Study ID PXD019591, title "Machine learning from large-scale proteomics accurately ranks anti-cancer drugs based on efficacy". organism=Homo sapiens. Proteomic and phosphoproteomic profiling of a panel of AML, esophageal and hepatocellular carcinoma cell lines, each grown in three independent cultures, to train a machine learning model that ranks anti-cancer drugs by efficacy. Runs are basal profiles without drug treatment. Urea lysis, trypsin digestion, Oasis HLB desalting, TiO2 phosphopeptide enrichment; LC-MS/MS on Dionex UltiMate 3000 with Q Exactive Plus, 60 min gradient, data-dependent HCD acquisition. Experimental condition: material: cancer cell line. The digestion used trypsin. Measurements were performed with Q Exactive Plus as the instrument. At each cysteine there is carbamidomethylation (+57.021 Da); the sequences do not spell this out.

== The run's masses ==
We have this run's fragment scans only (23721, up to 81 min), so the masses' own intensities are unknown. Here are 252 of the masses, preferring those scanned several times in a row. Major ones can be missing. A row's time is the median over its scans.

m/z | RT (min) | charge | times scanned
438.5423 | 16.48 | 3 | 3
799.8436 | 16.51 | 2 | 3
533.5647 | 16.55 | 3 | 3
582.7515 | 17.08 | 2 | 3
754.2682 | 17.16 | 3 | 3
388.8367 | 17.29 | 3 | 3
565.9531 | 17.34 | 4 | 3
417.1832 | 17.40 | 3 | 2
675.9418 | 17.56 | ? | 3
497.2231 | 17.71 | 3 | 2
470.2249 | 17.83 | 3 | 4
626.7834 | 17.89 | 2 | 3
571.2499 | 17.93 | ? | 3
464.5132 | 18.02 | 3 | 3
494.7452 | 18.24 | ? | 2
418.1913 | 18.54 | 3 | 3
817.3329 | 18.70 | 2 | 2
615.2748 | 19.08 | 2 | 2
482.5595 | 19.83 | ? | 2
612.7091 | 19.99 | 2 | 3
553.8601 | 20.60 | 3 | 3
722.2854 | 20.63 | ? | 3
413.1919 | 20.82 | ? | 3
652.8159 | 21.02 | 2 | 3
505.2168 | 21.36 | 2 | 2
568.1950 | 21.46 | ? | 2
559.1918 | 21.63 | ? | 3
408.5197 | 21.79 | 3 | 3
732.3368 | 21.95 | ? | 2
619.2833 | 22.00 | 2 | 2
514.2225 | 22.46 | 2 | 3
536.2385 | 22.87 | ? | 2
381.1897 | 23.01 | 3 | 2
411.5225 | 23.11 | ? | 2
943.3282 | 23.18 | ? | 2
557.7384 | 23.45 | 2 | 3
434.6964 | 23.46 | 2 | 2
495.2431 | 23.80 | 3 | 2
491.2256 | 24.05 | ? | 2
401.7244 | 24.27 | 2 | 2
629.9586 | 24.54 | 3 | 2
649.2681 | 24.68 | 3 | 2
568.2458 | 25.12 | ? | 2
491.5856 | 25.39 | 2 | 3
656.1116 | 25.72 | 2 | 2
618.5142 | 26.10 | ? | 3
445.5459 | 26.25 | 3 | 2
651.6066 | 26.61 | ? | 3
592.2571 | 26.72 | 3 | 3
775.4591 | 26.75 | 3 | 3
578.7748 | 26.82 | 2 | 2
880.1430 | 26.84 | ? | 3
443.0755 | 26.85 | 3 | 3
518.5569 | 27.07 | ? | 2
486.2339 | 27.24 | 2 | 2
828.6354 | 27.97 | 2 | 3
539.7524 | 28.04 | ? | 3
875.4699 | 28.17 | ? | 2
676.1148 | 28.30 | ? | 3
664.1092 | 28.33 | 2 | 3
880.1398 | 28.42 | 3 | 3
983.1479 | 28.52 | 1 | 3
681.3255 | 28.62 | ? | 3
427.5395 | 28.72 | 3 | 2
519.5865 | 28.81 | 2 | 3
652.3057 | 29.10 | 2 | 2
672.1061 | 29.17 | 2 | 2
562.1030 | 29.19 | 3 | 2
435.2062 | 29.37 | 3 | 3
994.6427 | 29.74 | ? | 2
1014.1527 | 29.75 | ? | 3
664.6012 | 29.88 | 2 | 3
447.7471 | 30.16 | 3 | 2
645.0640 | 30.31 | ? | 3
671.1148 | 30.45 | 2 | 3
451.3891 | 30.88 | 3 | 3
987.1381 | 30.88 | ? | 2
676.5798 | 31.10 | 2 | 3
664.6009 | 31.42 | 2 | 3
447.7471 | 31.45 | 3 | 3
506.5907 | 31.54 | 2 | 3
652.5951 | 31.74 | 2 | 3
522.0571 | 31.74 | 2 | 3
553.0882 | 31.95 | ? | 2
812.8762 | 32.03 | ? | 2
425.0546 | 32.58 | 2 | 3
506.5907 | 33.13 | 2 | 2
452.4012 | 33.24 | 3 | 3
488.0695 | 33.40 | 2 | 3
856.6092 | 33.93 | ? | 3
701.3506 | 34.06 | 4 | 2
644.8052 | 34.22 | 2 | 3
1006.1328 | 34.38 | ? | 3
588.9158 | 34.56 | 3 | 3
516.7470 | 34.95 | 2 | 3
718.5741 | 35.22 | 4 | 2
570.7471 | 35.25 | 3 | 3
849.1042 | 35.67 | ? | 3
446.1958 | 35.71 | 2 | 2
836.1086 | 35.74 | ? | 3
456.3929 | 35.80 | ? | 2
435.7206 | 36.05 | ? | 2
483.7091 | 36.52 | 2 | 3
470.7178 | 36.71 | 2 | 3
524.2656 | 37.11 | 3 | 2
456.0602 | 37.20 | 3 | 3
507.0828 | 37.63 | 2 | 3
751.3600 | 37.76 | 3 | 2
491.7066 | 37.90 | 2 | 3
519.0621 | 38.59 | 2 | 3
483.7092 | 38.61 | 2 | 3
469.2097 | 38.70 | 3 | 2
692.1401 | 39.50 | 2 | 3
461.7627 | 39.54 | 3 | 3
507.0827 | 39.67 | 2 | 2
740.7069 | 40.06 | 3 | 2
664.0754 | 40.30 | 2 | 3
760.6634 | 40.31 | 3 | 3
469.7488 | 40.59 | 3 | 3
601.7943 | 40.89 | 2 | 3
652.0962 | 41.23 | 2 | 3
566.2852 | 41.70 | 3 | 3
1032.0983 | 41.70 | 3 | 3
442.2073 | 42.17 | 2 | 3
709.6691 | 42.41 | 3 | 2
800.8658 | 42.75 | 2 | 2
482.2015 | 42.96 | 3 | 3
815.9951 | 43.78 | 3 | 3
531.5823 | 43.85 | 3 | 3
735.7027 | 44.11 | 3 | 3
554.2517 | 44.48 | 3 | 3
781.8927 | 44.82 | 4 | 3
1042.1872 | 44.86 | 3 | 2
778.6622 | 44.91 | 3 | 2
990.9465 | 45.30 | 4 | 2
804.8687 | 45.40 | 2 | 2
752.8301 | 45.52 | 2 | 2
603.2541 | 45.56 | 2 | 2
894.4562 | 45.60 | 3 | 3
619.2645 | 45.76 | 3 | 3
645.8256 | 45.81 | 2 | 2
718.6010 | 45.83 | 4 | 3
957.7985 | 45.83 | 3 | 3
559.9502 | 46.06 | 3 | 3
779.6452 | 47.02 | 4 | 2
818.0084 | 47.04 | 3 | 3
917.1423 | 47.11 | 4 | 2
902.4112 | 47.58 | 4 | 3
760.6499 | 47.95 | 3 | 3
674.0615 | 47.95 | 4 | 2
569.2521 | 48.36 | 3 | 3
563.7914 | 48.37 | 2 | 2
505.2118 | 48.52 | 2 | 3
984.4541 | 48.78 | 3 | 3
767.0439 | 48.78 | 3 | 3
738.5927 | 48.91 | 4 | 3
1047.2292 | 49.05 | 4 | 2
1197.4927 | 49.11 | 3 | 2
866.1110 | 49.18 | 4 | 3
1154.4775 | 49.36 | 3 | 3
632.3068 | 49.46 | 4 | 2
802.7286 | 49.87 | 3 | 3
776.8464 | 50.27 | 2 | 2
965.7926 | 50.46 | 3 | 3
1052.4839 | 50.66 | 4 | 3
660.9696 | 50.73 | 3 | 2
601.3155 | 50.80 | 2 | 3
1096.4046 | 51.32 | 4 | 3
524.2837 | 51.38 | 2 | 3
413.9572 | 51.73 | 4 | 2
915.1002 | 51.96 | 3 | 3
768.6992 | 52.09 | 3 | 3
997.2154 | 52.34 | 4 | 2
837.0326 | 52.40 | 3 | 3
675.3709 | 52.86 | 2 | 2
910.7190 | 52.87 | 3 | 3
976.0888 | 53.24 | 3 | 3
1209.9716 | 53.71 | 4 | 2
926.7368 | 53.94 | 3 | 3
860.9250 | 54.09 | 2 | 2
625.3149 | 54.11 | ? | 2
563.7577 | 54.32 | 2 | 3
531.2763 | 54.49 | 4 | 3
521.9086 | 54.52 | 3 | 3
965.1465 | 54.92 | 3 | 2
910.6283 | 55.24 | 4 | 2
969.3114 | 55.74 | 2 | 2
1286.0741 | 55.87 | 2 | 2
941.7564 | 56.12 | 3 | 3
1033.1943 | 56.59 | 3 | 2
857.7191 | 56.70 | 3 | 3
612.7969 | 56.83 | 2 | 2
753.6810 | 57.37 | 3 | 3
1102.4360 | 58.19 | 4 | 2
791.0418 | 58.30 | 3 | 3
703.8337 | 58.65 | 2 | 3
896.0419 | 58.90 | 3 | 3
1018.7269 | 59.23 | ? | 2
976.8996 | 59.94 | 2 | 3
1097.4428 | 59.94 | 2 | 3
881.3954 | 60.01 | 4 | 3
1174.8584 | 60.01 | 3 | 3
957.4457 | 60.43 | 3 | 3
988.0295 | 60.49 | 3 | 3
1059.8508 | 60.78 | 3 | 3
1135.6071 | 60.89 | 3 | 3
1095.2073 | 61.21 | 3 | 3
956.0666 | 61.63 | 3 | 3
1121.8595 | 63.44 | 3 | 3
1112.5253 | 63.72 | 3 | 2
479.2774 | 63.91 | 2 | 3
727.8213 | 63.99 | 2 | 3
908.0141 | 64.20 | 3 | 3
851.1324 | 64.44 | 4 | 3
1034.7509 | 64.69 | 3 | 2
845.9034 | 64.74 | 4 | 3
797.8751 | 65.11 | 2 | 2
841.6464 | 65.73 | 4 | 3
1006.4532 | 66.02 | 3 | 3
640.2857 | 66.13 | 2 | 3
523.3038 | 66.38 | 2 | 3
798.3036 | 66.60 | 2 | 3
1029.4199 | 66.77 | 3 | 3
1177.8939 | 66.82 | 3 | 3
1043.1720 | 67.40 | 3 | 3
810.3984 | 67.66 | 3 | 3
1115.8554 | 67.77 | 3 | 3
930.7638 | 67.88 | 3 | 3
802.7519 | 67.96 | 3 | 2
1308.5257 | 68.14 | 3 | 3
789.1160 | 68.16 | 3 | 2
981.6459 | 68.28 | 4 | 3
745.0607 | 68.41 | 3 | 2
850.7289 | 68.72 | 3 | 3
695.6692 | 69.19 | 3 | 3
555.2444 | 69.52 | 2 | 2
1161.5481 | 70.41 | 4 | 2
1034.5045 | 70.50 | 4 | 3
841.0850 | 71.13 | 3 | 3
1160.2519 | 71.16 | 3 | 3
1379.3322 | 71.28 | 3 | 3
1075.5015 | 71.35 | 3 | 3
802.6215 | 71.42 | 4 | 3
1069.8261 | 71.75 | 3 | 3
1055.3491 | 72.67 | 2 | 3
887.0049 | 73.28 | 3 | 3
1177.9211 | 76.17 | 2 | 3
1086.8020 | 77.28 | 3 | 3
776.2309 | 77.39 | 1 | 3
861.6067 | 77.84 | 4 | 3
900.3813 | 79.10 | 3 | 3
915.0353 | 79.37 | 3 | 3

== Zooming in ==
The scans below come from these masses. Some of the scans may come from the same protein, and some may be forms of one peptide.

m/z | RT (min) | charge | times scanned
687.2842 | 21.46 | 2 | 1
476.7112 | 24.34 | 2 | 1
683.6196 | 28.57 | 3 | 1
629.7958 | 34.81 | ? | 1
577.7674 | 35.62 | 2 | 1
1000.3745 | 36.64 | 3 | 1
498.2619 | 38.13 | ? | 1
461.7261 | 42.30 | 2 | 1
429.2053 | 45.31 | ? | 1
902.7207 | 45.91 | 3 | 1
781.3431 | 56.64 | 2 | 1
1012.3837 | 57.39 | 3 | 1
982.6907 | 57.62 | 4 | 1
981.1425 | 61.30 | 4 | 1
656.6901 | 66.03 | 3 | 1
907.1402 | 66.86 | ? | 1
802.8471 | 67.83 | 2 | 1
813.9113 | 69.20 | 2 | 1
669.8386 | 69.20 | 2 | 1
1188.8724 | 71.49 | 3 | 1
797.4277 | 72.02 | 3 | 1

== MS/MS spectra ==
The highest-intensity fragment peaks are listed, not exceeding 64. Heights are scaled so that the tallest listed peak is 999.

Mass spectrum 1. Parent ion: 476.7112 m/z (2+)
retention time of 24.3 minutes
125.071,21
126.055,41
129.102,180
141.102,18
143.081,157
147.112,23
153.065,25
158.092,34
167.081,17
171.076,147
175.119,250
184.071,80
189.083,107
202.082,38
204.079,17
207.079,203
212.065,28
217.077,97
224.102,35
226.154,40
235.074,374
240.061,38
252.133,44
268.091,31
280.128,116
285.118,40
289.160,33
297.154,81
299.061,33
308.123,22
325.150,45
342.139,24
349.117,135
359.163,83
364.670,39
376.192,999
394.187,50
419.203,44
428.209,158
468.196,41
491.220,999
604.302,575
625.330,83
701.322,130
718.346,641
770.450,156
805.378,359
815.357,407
Suggested sequence: M[+15.9949]SNTQAER, very high
Ions assigned: y1-NH3 = 158.092 | b2-CH4SO = 171.076 | y1 = 175.119 | a2 = 207.079 | b2 = 235.074 | y4 2+ = 252.133 | b3-CH4SO = 285.118 | b3 = 349.117 | y7-H2O 2+ = 394.187 | precursor-NH3 2+ = 468.196 | y5 = 604.302 | y6-NH3 = 701.322 | y6 = 718.346 | y7 = 805.378

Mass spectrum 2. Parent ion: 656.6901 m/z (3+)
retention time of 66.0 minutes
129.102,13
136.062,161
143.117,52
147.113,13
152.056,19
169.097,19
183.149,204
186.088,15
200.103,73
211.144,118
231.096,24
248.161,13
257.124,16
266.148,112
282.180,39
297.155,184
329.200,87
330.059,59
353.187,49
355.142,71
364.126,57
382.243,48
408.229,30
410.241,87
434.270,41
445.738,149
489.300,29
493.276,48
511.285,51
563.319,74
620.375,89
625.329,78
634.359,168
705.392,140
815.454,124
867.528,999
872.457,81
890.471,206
Suggested sequence: S[+79.9663]PVSPLAAQGIPLPAQLTK, high
Ions assigned: y1-H2O = 129.102 | y1 = 147.113 | internal PA = 169.097 | internal PL-CO = 183.149 | internal QG = 186.088 | internal AQ = 200.103 | internal PL = 211.144 | y2 = 248.161 | internal AQG = 257.124 | b3-H3PO4 = 266.148 | internal PLA = 282.180 | internal PAQ = 297.155 | y6 2+ = 329.200 | b3 = 364.126 | internal LPAQ = 410.241 | y8 2+ = 434.270 | y4 = 489.300 | internal PAQLT = 511.285 | b6-H3PO4 = 563.319 | internal PLPAQL = 620.375 | b7-H3PO4 = 634.359 | b8-H3PO4 = 705.392 | y8 = 867.528 | b10-H3PO4 = 890.471

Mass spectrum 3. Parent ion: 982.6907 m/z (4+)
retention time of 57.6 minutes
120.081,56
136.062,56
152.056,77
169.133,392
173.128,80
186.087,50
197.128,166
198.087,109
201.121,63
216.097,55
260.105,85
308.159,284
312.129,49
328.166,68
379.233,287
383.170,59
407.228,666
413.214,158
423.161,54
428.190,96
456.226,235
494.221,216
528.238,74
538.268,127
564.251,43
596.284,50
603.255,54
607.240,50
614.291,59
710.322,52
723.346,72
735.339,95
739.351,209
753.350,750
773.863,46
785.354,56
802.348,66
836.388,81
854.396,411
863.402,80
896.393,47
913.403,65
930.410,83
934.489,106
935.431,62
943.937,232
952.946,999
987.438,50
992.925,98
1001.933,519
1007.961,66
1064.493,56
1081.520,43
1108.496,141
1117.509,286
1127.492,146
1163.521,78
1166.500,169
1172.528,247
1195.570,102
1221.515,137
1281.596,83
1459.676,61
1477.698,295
Suggested sequence: [-17.0265]-QVPVMQGTGMQGASIQGGSQPGGFS[+79.9663]PGQNQVTPQDHEK, high
Ions assigned: imm(F) = 120.081 | internal VP-CO = 169.133 | internal SI-CO = 173.128 | internal QG = 186.087 | internal VP = 197.128 | internal SQ-H2O = 198.087 | internal SI = 201.121 | internal SQ = 216.097 | internal MQ = 260.105 | b3 = 308.159 | internal PVM = 328.166 | a4 = 379.233 | b4 = 407.228 | y3 = 413.214 | internal GQNQ = 428.190 | internal PVMQ = 456.226 | y4 = 528.238 | b5 = 538.268 | internal PVMQGT = 614.291 | b7 = 723.346 | y6-H2O = 735.339 | y13 2+ = 739.351 | y6 = 753.350 | y14-H3PO4 2+ = 773.863 | y7-H2O = 836.388 | y7 = 854.396 | b9-H2O = 863.402 | y15 2+ = 896.393 | y18-H3PO4 2+ = 952.946 | y18-H2O 2+ = 992.925 | y18 2+ = 1001.933 | y9-NH3 = 1064.493 | y9 = 1081.520 | y22-H3PO4 2+ = 1117.509 | y22 2+ = 1166.500 | y10 = 1195.570 | y23-H2O 2+ = 1221.515 | y25-H3PO4 2+ = 1281.596 | y13-H2O = 1459.676 | y13 = 1477.698

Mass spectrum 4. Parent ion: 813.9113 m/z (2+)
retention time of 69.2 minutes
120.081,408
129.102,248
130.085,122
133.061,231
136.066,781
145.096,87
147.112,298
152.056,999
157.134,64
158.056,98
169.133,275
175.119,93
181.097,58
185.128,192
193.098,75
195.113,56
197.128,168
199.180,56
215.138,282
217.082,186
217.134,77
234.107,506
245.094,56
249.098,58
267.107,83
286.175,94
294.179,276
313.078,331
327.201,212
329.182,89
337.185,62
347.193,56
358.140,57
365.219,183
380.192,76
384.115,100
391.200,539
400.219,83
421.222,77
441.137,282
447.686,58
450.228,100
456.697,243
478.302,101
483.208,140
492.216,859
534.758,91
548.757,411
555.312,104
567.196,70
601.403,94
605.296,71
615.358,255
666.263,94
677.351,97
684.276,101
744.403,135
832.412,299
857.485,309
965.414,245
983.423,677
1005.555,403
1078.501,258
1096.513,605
Suggested sequence: EHM[+15.9949]GNVVEALIALTN, very high
Ions assigned: y1 = 133.061 | y2-NH3 = 217.082 | y2 = 234.107 | b2-H2O = 249.098 | b2 = 267.107 | internal ALT = 286.175 | y3-H2O = 329.182 | y3 = 347.193 | y4-H2O = 400.219 | b8-H2O 2+ = 447.686 | b8 2+ = 456.697 | b9-H2O 2+ = 483.208 | b9 2+ = 492.216 | b10 2+ = 548.757 | b5-H2O = 567.196 | b11 2+ = 605.296 | b6-H2O = 666.263 | b6 = 684.276 | b9-H2O = 965.414 | b9 = 983.423 | b10-H2O = 1078.501 | b10 = 1096.513

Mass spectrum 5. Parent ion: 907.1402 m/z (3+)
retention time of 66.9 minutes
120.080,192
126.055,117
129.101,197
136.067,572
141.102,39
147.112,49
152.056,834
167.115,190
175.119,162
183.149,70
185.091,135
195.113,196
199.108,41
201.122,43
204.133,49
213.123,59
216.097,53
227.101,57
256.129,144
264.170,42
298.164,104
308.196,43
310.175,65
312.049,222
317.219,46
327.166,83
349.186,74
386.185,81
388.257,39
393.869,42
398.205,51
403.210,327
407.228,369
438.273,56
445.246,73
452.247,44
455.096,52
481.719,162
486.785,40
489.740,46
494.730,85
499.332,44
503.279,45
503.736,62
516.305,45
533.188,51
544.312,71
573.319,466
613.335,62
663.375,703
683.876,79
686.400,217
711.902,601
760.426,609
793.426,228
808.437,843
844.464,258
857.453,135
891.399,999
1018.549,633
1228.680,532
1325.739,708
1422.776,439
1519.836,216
Suggested sequence: TPVFVS[+79.9663]PTPPPPPPPLPSALSTSSLR, moderate / TPVFVSPT[+79.9663]PPPPPPPLPSALSTSSLR, very low
Ions assigned for the leading candidate: imm(F) = 120.080 | y1 = 175.119 | internal PS = 185.091 | internal PP = 195.113 | b2 = 199.108 | internal LS = 201.122 | internal PSA = 256.129 | internal PPL = 308.196 | b4 = 445.246 | y9-H2O 2+ = 452.247 | b5 = 544.312 | b6-H3PO4 = 613.335 | y13 2+ = 663.375 | y14 2+ = 711.902 | y15 2+ = 760.426 | b8-H2O = 891.399 | y10 = 1018.549 | y12 = 1228.680 | y13 = 1325.739 | y14 = 1422.776 | y15 = 1519.836

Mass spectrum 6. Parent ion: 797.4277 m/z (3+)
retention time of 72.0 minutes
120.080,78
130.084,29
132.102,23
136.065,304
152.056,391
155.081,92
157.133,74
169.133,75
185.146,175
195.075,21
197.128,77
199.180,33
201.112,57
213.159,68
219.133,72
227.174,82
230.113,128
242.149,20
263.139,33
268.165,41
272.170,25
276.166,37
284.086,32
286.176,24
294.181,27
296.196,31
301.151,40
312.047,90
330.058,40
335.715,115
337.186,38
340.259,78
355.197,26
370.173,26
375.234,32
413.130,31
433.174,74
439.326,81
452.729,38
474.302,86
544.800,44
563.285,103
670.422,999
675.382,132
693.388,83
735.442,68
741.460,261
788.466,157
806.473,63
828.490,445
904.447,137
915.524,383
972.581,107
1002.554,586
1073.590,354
Suggested sequence: ALTS[+79.9663]PLQLLATQASSSAPVVVTR, very high
Ions assigned: a2 = 157.133 | internal PV-CO = 169.133 | internal PV = 197.128 | internal LL-CO = 199.180 | internal LL = 227.174 | internal TQ = 230.113 | internal LQ = 242.149 | b3-H2O = 268.165 | y2 = 276.166 | b3 = 286.176 | internal PVV = 296.196 | internal ATQ = 301.151 | y6 2+ = 335.715 | b4-H3PO4 = 355.197 | y3 = 375.234 | y4 = 474.302 | y6 = 670.422 | b7-H3PO4 = 693.388 | y7 = 741.460 | b8-H3PO4 = 806.473 | y8 = 828.490 | b8 = 904.447 | y9 = 915.524 | y10 = 1002.554 | y11 = 1073.590

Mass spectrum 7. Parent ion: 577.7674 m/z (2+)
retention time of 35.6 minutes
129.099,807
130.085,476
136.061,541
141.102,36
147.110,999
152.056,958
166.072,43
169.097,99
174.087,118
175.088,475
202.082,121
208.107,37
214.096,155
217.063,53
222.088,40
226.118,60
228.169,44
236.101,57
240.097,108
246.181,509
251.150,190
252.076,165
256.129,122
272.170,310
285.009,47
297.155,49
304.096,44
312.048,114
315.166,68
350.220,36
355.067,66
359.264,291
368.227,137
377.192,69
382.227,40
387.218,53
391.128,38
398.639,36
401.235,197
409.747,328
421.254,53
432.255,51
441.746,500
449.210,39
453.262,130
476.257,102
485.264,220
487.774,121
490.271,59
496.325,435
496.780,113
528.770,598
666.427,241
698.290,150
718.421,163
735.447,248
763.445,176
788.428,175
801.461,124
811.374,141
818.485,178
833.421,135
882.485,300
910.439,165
Suggested sequence: SSM[+15.9949]S[+79.9663]GLHLVK, very high
Ions assigned: y1-NH3 = 130.085 | y1 = 147.110 | y2-H2O = 228.169 | y2 = 246.181 | internal LH = 251.150 | b3-H2O = 304.096 | internal HLV = 350.220 | y3 = 359.264 | y7-H3PO4 2+ = 368.227 | b4-H3PO4 = 391.128 | b7 2+ = 398.639 | internal GLHL = 421.254 | y8-H3PO4 2+ = 441.746 | y9-H3PO4 2+ = 485.264 | y4 = 496.325 | precursor-H3PO4 2+ = 528.770 | y6 = 666.427 | b7-H3PO4 = 698.290 | y7-H3PO4 = 735.447 | b8-H3PO4 = 811.374 | y7 = 833.421 | y8-H3PO4 = 882.485 | b9-H3PO4 = 910.439

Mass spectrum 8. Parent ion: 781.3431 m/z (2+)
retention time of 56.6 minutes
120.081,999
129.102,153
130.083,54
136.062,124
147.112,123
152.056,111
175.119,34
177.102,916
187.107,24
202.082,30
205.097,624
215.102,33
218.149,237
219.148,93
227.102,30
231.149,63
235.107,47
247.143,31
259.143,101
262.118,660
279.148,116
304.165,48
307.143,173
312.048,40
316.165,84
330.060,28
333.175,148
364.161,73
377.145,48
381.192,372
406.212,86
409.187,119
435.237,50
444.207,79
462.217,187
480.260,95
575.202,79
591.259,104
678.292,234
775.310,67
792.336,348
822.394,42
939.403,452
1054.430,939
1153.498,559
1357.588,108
Suggested sequence: GFGFVDFNSEEDAK, very high
Ions assigned: imm(F) = 120.081 | y1-H2O = 129.102 | y1 = 147.112 | a2 = 177.102 | internal VD-CO = 187.107 | internal NS = 202.082 | b2 = 205.097 | internal VD = 215.102 | y2 = 218.149 | internal FV-CO = 219.148 | internal FV = 247.143 | b3 = 262.118 | internal GFV = 304.165 | y3 = 333.175 | internal DFN = 377.145 | a4 = 381.192 | b4 = 409.187 | y4-H2O = 444.207 | y4 = 462.217 | y5 = 591.259 | y6 = 678.292 | y7-NH3 = 775.310 | y7 = 792.336 | y8 = 939.403 | y9 = 1054.430 | y10 = 1153.498 | y12 = 1357.588

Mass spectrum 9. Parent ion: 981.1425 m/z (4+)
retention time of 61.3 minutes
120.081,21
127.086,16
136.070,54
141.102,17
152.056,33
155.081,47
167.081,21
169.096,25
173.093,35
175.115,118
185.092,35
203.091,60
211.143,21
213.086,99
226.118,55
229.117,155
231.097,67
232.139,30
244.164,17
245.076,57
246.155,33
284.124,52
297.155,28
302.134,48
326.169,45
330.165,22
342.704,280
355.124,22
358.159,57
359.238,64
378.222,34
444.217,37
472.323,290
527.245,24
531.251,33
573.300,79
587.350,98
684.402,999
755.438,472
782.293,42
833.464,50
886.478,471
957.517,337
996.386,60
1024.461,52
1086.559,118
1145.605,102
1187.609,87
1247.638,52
Suggested sequence: IDEPST[+79.9663]PYHSMMGDDEDACSDTEATEAMAPDILAR, very low / IDEPSTPYHSMMGDDEDACS[+79.9663]DTEATEAMAPDILAR, very low / IDEPSTPYHS[+79.9663]MMGDDEDACSDTEATEAMAPDILAR, very low / IDEPS[+79.9663]TPYHSMMGDDEDACSDTEATEAMAPDILAR, very low
Ions assigned for the leading candidate: internal AP-CO = 141.102 | internal AT-H2O = 155.081 | internal PS-H2O = 167.081 | internal AP = 169.096 | internal AT = 173.093 | internal PS = 185.092 | internal PD = 213.086 | b2 = 229.117 | internal TE = 231.097 | internal DE = 245.076 | y2 = 246.155 | internal APD = 284.124 | internal TEA = 302.134 | internal PDI = 326.169 | a3 = 330.165 | y6 2+ = 342.704 | b3 = 358.159 | y3 = 359.238 | y7 2+ = 378.222 | y4 = 472.323 | y5 = 587.350 | y6 = 684.402 | y7 = 755.438 | y8 = 886.478 | y9 = 957.517 | y10 = 1086.559 | y11 = 1187.609

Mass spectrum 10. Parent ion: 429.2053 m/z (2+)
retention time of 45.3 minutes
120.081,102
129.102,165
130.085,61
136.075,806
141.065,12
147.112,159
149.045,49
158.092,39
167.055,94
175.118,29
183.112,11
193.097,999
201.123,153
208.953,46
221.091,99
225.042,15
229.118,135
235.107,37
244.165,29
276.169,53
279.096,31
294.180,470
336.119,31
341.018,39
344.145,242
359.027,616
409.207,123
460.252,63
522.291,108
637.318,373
Suggested sequence: DLYGDFK, very low
Ions assigned: imm(F) = 120.081 | y1-H2O = 129.102 | y1-NH3 = 130.085 | imm(Y) = 136.075 | y1 = 147.112 | a2 = 201.123 | b2 = 229.118 | y2-H2O = 276.169 | y2 = 294.180 | internal YGD = 336.119 | y3 = 409.207

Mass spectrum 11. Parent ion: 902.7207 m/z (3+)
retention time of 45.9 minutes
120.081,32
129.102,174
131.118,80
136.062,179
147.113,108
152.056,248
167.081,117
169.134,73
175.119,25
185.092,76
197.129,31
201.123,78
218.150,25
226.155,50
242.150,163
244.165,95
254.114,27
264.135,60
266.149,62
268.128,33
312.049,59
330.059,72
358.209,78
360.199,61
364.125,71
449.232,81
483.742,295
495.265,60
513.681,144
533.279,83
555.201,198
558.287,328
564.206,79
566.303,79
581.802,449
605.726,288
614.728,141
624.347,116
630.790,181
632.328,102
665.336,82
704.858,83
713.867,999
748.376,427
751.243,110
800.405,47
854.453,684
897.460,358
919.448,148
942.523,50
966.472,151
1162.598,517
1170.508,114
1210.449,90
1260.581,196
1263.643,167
Suggested sequence: HS[+79.9663]SETFSSTTTVTPVS[+79.9663]PSFAHNPK, low / HSS[+79.9663]ETFSSTTTVTPVS[+79.9663]PSFAHNPK, very low / HSSET[+79.9663]FSSTTTVTPVS[+79.9663]PSFAHNPK, very low
Ions assigned for the leading candidate: imm(F) = 120.081 | y1-H2O = 129.102 | y1 = 147.113 | y2-H2O = 226.155 | y2 = 244.165 | y3 = 358.209 | internal PVS[+79.9663] = 364.125 | y8 2+ = 449.232 | y9-H3PO4 2+ = 483.742 | y4 = 495.265 | b9-H2O 2+ = 513.681 | y10-H3PO4 2+ = 533.279 | b10-H2O 2+ = 564.206 | y5 = 566.303 | y11-H3PO4 2+ = 581.802 | b11-H2O 2+ = 614.728 | y11 2+ = 630.790 | y12-H3PO4 2+ = 632.328 | b6-H2O = 751.243 | y7 = 800.405 | y8 = 897.460 | y9-H3PO4 = 966.472 | y11-H3PO4 = 1162.598 | y11 = 1260.581 | y12-H3PO4 = 1263.643

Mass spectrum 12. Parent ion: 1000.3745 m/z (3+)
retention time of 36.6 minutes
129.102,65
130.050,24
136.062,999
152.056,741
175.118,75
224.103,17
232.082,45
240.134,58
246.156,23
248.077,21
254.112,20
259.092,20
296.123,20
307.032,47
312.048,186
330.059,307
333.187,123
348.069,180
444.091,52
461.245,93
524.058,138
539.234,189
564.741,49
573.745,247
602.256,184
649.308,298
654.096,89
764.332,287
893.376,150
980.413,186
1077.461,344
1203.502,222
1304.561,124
Suggested sequence: EKLQEEGGGS[+79.9663]DEEETGS[+79.9663]PSEDGMQSAR, high
Ions assigned: y1 = 175.118 | b2-H2O = 240.134 | y2 = 246.156 | internal EE = 259.092 | y3 = 333.187 | y4 = 461.245 | y10 2+ = 539.234 | y11-H3PO4 2+ = 573.745 | y12-H3PO4 2+ = 602.256 | y6 = 649.308 | y7 = 764.332 | y8 = 893.376 | y9 = 980.413 | y10 = 1077.461 | y12-H3PO4 = 1203.502 | y13-H3PO4 = 1304.561

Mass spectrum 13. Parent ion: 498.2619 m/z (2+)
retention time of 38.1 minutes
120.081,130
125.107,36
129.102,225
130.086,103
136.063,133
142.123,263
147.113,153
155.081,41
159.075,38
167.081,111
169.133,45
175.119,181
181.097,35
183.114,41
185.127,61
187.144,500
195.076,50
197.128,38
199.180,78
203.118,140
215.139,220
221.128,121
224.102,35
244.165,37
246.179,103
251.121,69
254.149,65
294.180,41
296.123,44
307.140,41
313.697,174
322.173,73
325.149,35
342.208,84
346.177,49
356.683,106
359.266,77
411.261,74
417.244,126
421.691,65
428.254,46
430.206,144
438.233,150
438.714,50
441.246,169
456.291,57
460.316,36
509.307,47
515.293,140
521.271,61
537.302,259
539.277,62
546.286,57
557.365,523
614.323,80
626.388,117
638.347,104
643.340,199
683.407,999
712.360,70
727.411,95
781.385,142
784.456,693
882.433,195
Suggested sequence: ITGS[+79.9663]PTLVK, very high
Ions assigned: y1-H2O = 129.102 | y1-NH3 = 130.086 | y1 = 147.113 | internal TG = 159.075 | a2 = 187.144 | b2-H2O = 197.128 | b2 = 215.139 | a3 = 244.165 | y2 = 246.179 | b3-H2O = 254.149 | y6-H3PO4 2+ = 313.697 | y7-H3PO4 2+ = 342.208 | y3 = 359.266 | internal PTLV = 411.261 | b5-H3PO4 = 438.233 | y4 = 460.316 | b6-H3PO4 = 539.277 | y5 = 557.365 | y6-H3PO4 = 626.388 | y7-H3PO4 = 683.407 | y7 = 781.385 | y8-H3PO4 = 784.456 | y8 = 882.433

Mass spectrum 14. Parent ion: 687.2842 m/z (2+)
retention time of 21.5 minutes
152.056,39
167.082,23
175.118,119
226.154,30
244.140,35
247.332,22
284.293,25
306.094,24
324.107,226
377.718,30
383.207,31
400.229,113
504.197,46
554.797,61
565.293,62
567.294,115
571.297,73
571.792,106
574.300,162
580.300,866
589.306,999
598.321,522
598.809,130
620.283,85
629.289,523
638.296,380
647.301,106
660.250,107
Suggested sequence: RS[+79.9663]PTSS[+79.9663]PTPQR, low / RS[+79.9663]PT[+79.9663]SSPTPQR, very low / RSPTS[+79.9663]S[+79.9663]PTPQR, very low / RSPT[+79.9663]SS[+79.9663]PTPQR, very low
Ions assigned for the leading candidate: y1 = 175.118 | b2-H2O = 306.094 | b2 = 324.107 | y3-NH3 = 383.207 | y3 = 400.229 | b4-H2O = 504.197 | y5 = 598.321 | precursor-H3PO4 2+ = 638.296

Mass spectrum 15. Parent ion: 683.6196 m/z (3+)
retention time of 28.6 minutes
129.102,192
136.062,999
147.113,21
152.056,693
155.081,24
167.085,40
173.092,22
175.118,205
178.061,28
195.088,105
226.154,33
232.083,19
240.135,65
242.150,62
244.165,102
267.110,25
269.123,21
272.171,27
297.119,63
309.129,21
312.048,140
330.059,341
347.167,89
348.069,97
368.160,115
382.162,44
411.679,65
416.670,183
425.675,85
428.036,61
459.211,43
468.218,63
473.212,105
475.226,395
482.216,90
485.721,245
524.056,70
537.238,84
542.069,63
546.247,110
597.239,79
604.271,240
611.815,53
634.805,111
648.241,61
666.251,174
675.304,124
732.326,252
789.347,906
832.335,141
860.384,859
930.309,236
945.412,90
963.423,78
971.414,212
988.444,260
Suggested sequence: GHNSSNS[+79.9663]PSLQAGGAEGAGDR, high
Ions assigned: y1 = 175.118 | b2 = 195.088 | internal LQ = 242.150 | b3 = 309.129 | y3 = 347.167 | b8-H3PO4 2+ = 382.162 | b9-H3PO4 2+ = 425.675 | y5 = 475.226 | b10-H3PO4 2+ = 482.216 | y11-H2O 2+ = 485.721 | b11-H3PO4 2+ = 546.247 | b6 = 597.239 | y6 = 604.271 | y7 = 675.304 | y8 = 732.326 | y9 = 789.347 | y10 = 860.384 | b9-H2O = 930.309 | b10-H3PO4 = 963.423 | y11-NH3 = 971.414 | y11 = 988.444

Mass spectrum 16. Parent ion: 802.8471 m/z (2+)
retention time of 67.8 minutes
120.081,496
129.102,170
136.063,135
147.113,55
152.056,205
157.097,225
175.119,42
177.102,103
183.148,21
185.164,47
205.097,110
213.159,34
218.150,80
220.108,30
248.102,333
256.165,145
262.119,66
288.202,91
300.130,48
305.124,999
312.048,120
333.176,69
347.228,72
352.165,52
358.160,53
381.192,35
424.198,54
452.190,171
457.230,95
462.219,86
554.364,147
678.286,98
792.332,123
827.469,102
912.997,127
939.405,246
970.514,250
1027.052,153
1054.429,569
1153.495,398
Relative to scan 8, the neutral mass is about 43.01 Da heavier. The peaks in common include that scan's y2, y3, y4, y6, y7, y8, y9 and y10. Moved by the same mass: scan 8's b2 to 248.102, b3 to 305.124, b4 to 452.190.
Suggested sequence: [+43.0058]-GFGFVDFNSEEDAK, high
Ions assigned: imm(F) = 120.081 | y1-H2O = 129.102 | y1 = 147.113 | internal FG-CO = 177.102 | internal FG = 205.097 | y2 = 218.150 | a2 = 220.108 | b2 = 248.102 | internal FN = 262.119 | b3 = 305.124 | y3 = 333.176 | internal FGF = 352.165 | a4 = 424.198 | b4 = 452.190 | y4 = 462.219 | y6 = 678.286 | y7 = 792.332 | y8 = 939.405 | y9 = 1054.429 | y10 = 1153.495

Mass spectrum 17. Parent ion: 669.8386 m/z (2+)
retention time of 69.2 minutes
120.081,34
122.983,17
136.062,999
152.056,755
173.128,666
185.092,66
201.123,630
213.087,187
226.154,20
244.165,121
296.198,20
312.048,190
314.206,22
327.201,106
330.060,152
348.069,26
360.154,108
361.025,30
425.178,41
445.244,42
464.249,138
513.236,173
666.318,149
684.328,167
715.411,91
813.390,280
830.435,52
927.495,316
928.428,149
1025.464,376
Suggested sequence: SLLPDFLQT[+79.9663]PK, very high
Ions assigned: imm(F) = 120.081 | a2 = 173.128 | internal PD-CO = 185.092 | b2 = 201.123 | internal PD = 213.087 | y2-H2O = 226.154 | y2 = 244.165 | b3-H2O = 296.198 | b3 = 314.206 | y3-H3PO4 = 327.201 | internal PDF = 360.154 | y3 = 425.178 | y8-H3PO4 2+ = 464.249 | y8 2+ = 513.236 | y5 = 666.318 | y6-H3PO4 = 715.411 | y6 = 813.390 | y7-H3PO4 = 830.435 | y8-H3PO4 = 927.495 | y8 = 1025.464

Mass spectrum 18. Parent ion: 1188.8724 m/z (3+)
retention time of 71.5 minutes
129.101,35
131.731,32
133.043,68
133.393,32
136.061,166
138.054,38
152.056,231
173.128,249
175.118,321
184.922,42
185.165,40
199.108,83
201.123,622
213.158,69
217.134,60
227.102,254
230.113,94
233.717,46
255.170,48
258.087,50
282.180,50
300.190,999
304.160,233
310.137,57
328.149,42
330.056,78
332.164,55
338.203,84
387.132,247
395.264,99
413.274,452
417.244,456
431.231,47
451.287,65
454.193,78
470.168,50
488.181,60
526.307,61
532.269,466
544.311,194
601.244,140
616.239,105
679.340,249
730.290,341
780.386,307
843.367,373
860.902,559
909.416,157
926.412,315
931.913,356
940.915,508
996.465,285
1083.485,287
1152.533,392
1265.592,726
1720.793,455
Suggested sequence: SLVLMPESSAEEITVCPETQLS[+79.9663]SSETFDLER, very high
Ions assigned: imm(C(cam)) = 133.043 | a2 = 173.128 | y1 = 175.118 | internal LV-CO = 185.165 | internal PE-CO = 199.108 | b2 = 201.123 | internal LV = 213.158 | internal PE = 227.102 | internal TQ = 230.113 | internal CP = 258.087 | b3-H2O = 282.180 | b3 = 300.190 | y2 = 304.160 | internal PET-H2O = 310.137 | internal PET = 328.149 | internal CPE = 387.132 | b4-H2O = 395.264 | b4 = 413.274 | y3 = 417.244 | internal CPET = 488.181 | b5-H2O = 526.307 | y4 = 532.269 | b5 = 544.311 | internal PESSAE = 601.244 | y5 = 679.340 | y6 = 780.386 | y15-H3PO4 2+ = 860.902 | y16-H3PO4 2+ = 940.915 | y8 = 996.465 | y9 = 1083.485 | y11-H3PO4 = 1265.592 | y15-H3PO4 = 1720.793

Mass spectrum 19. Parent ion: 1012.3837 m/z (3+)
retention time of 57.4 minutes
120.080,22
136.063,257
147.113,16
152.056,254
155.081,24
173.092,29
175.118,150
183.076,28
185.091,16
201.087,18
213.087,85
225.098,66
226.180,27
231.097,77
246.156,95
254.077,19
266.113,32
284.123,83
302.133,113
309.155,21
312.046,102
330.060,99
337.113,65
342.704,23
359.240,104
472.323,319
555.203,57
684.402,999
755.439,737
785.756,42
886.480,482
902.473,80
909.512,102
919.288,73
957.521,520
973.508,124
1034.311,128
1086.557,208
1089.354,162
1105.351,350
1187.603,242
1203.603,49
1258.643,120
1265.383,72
Suggested sequence: HSMM[+15.9949]GDDEDACS[+79.9663]DTEATEAMAPDILAR, low / HSM[+15.9949]MGDDEDACS[+79.9663]DTEATEAMAPDILAR, very low / HSM[+15.9949]MGDDEDACSDT[+79.9663]EATEAMAPDILAR, very low
Ions assigned for the leading candidate: internal AT-H2O = 155.081 | internal AT = 173.092 | y1 = 175.118 | internal EA-H2O = 183.076 | internal PD-CO = 185.091 | internal EA = 201.087 | internal PD = 213.087 | b2 = 225.098 | internal TE = 231.097 | y2 = 246.156 | internal APD = 284.123 | internal TEA = 302.133 | y6 2+ = 342.704 | y3 = 359.240 | y4 = 472.323 | y6 = 684.402 | y7 = 755.439 | y8 = 886.480 | b8 = 919.288 | y9 = 957.521 | b9 = 1034.311 | y10 = 1086.557 | b10 = 1105.351 | y11 = 1187.603 | y12 = 1258.643 | b11 = 1265.383

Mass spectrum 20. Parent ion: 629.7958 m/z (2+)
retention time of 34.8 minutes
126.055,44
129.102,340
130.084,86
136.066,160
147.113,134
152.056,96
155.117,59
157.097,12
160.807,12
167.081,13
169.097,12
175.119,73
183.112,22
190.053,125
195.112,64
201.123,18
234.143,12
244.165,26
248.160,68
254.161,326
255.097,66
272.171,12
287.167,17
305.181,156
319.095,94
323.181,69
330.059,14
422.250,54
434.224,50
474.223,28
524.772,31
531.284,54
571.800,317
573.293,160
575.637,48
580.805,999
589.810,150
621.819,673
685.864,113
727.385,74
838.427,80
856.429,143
Suggested sequence: RPS[+79.9663]VSFAEGTK, very high
Ions assigned: y1-H2O = 129.102 | y1-NH3 = 130.084 | y1 = 147.113 | y2 = 248.160 | b2 = 254.161 | y3-H2O = 287.167 | y3 = 305.181 | b3-H3PO4 = 323.181 | b4-H3PO4 = 422.250 | y4 = 434.224 | precursor-H3PO4 2+ = 580.805 | b7-H3PO4 = 727.385 | y8 = 838.427 | b8-H3PO4 = 856.429

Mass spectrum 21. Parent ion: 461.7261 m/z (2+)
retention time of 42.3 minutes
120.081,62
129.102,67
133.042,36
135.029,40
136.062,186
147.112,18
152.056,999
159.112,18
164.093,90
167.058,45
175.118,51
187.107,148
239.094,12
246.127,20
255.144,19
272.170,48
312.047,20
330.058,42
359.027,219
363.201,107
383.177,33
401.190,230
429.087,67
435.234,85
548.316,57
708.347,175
Suggested sequence: DVCLYPR, high
Ions assigned: imm(C(cam)) = 133.042 | y1 = 175.118 | a2 = 187.107 | y2-NH3 = 255.144 | y2 = 272.170 | y3 = 435.234 | y4 = 548.316 | y5 = 708.347

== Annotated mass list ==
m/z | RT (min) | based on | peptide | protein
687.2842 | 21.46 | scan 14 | RS[+79.9663]PTSS[+79.9663]PTPQR (uncertain) | DNM1, if the peptide is right
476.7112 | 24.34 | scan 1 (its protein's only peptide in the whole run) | M[+15.9949]SNTQAER | S100A7A (or a close relative) (rests on one peptide)
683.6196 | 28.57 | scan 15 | GHNSSNS[+79.9663]PSLQAGGAEGAGDR | ANKHD1
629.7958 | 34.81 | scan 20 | RPS[+79.9663]VSFAEGTK | SCARF1
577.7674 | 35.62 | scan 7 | SSM[+15.9949]S[+79.9663]GLHLVK | ACACA
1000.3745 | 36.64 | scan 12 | EKLQEEGGGS[+79.9663]DEEETGS[+79.9663]PSEDGMQSAR | PWP1
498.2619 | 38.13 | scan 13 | ITGS[+79.9663]PTLVK | FOXP2
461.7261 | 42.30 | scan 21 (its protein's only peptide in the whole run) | DVCLYPR | NARS1 (rests on one peptide)
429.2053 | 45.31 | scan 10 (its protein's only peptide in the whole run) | DLYGDFK (only a guess) | GPM6A, if the peptide is right (rests on one peptide)
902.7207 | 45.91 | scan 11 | HS[+79.9663]SETFSSTTTVTPVS[+79.9663]PSFAHNPK (site uncertain) | IRS2
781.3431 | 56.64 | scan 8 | GFGFVDFNSEEDAK | NCL
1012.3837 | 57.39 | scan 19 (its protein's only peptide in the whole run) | HSMM[+15.9949]GDDEDACS[+79.9663]DTEATEAMAPDILAR (site uncertain) | PPP1R2 (rests on one peptide)
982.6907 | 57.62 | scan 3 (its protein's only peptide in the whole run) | [-17.0265]-QVPVMQGTGMQGASIQGGSQPGGFS[+79.9663]PGQNQVTPQDHEK | CSTF2 (rests on one peptide)
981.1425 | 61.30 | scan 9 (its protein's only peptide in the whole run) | IDEPST[+79.9663]PYHSMMGDDEDACSDTEATEAMAPDILAR (only a guess) | PPP1R2, if the peptide is right (rests on one peptide)
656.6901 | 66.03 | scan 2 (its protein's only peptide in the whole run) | S[+79.9663]PVSPLAAQGIPLPAQLTK | KCTD15 (rests on one peptide)
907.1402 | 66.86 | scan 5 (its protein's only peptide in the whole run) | TPVFVS[+79.9663]PTPPPPPPPLPSALSTSSLR (site uncertain) | WASF1 (rests on one peptide)
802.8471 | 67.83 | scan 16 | [+43.0058]-GFGFVDFNSEEDAK | NCL
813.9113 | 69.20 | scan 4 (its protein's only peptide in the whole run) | EHM[+15.9949]GNVVEALIALTN | HYPK (rests on one peptide)
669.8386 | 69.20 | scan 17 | SLLPDFLQT[+79.9663]PK | BLM
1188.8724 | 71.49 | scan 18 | SLVLMPESSAEEITVCPETQLS[+79.9663]SSETFDLER | UIMC1
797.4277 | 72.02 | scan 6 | ALTS[+79.9663]PLQLLATQASSSAPVVVTR | FOXK1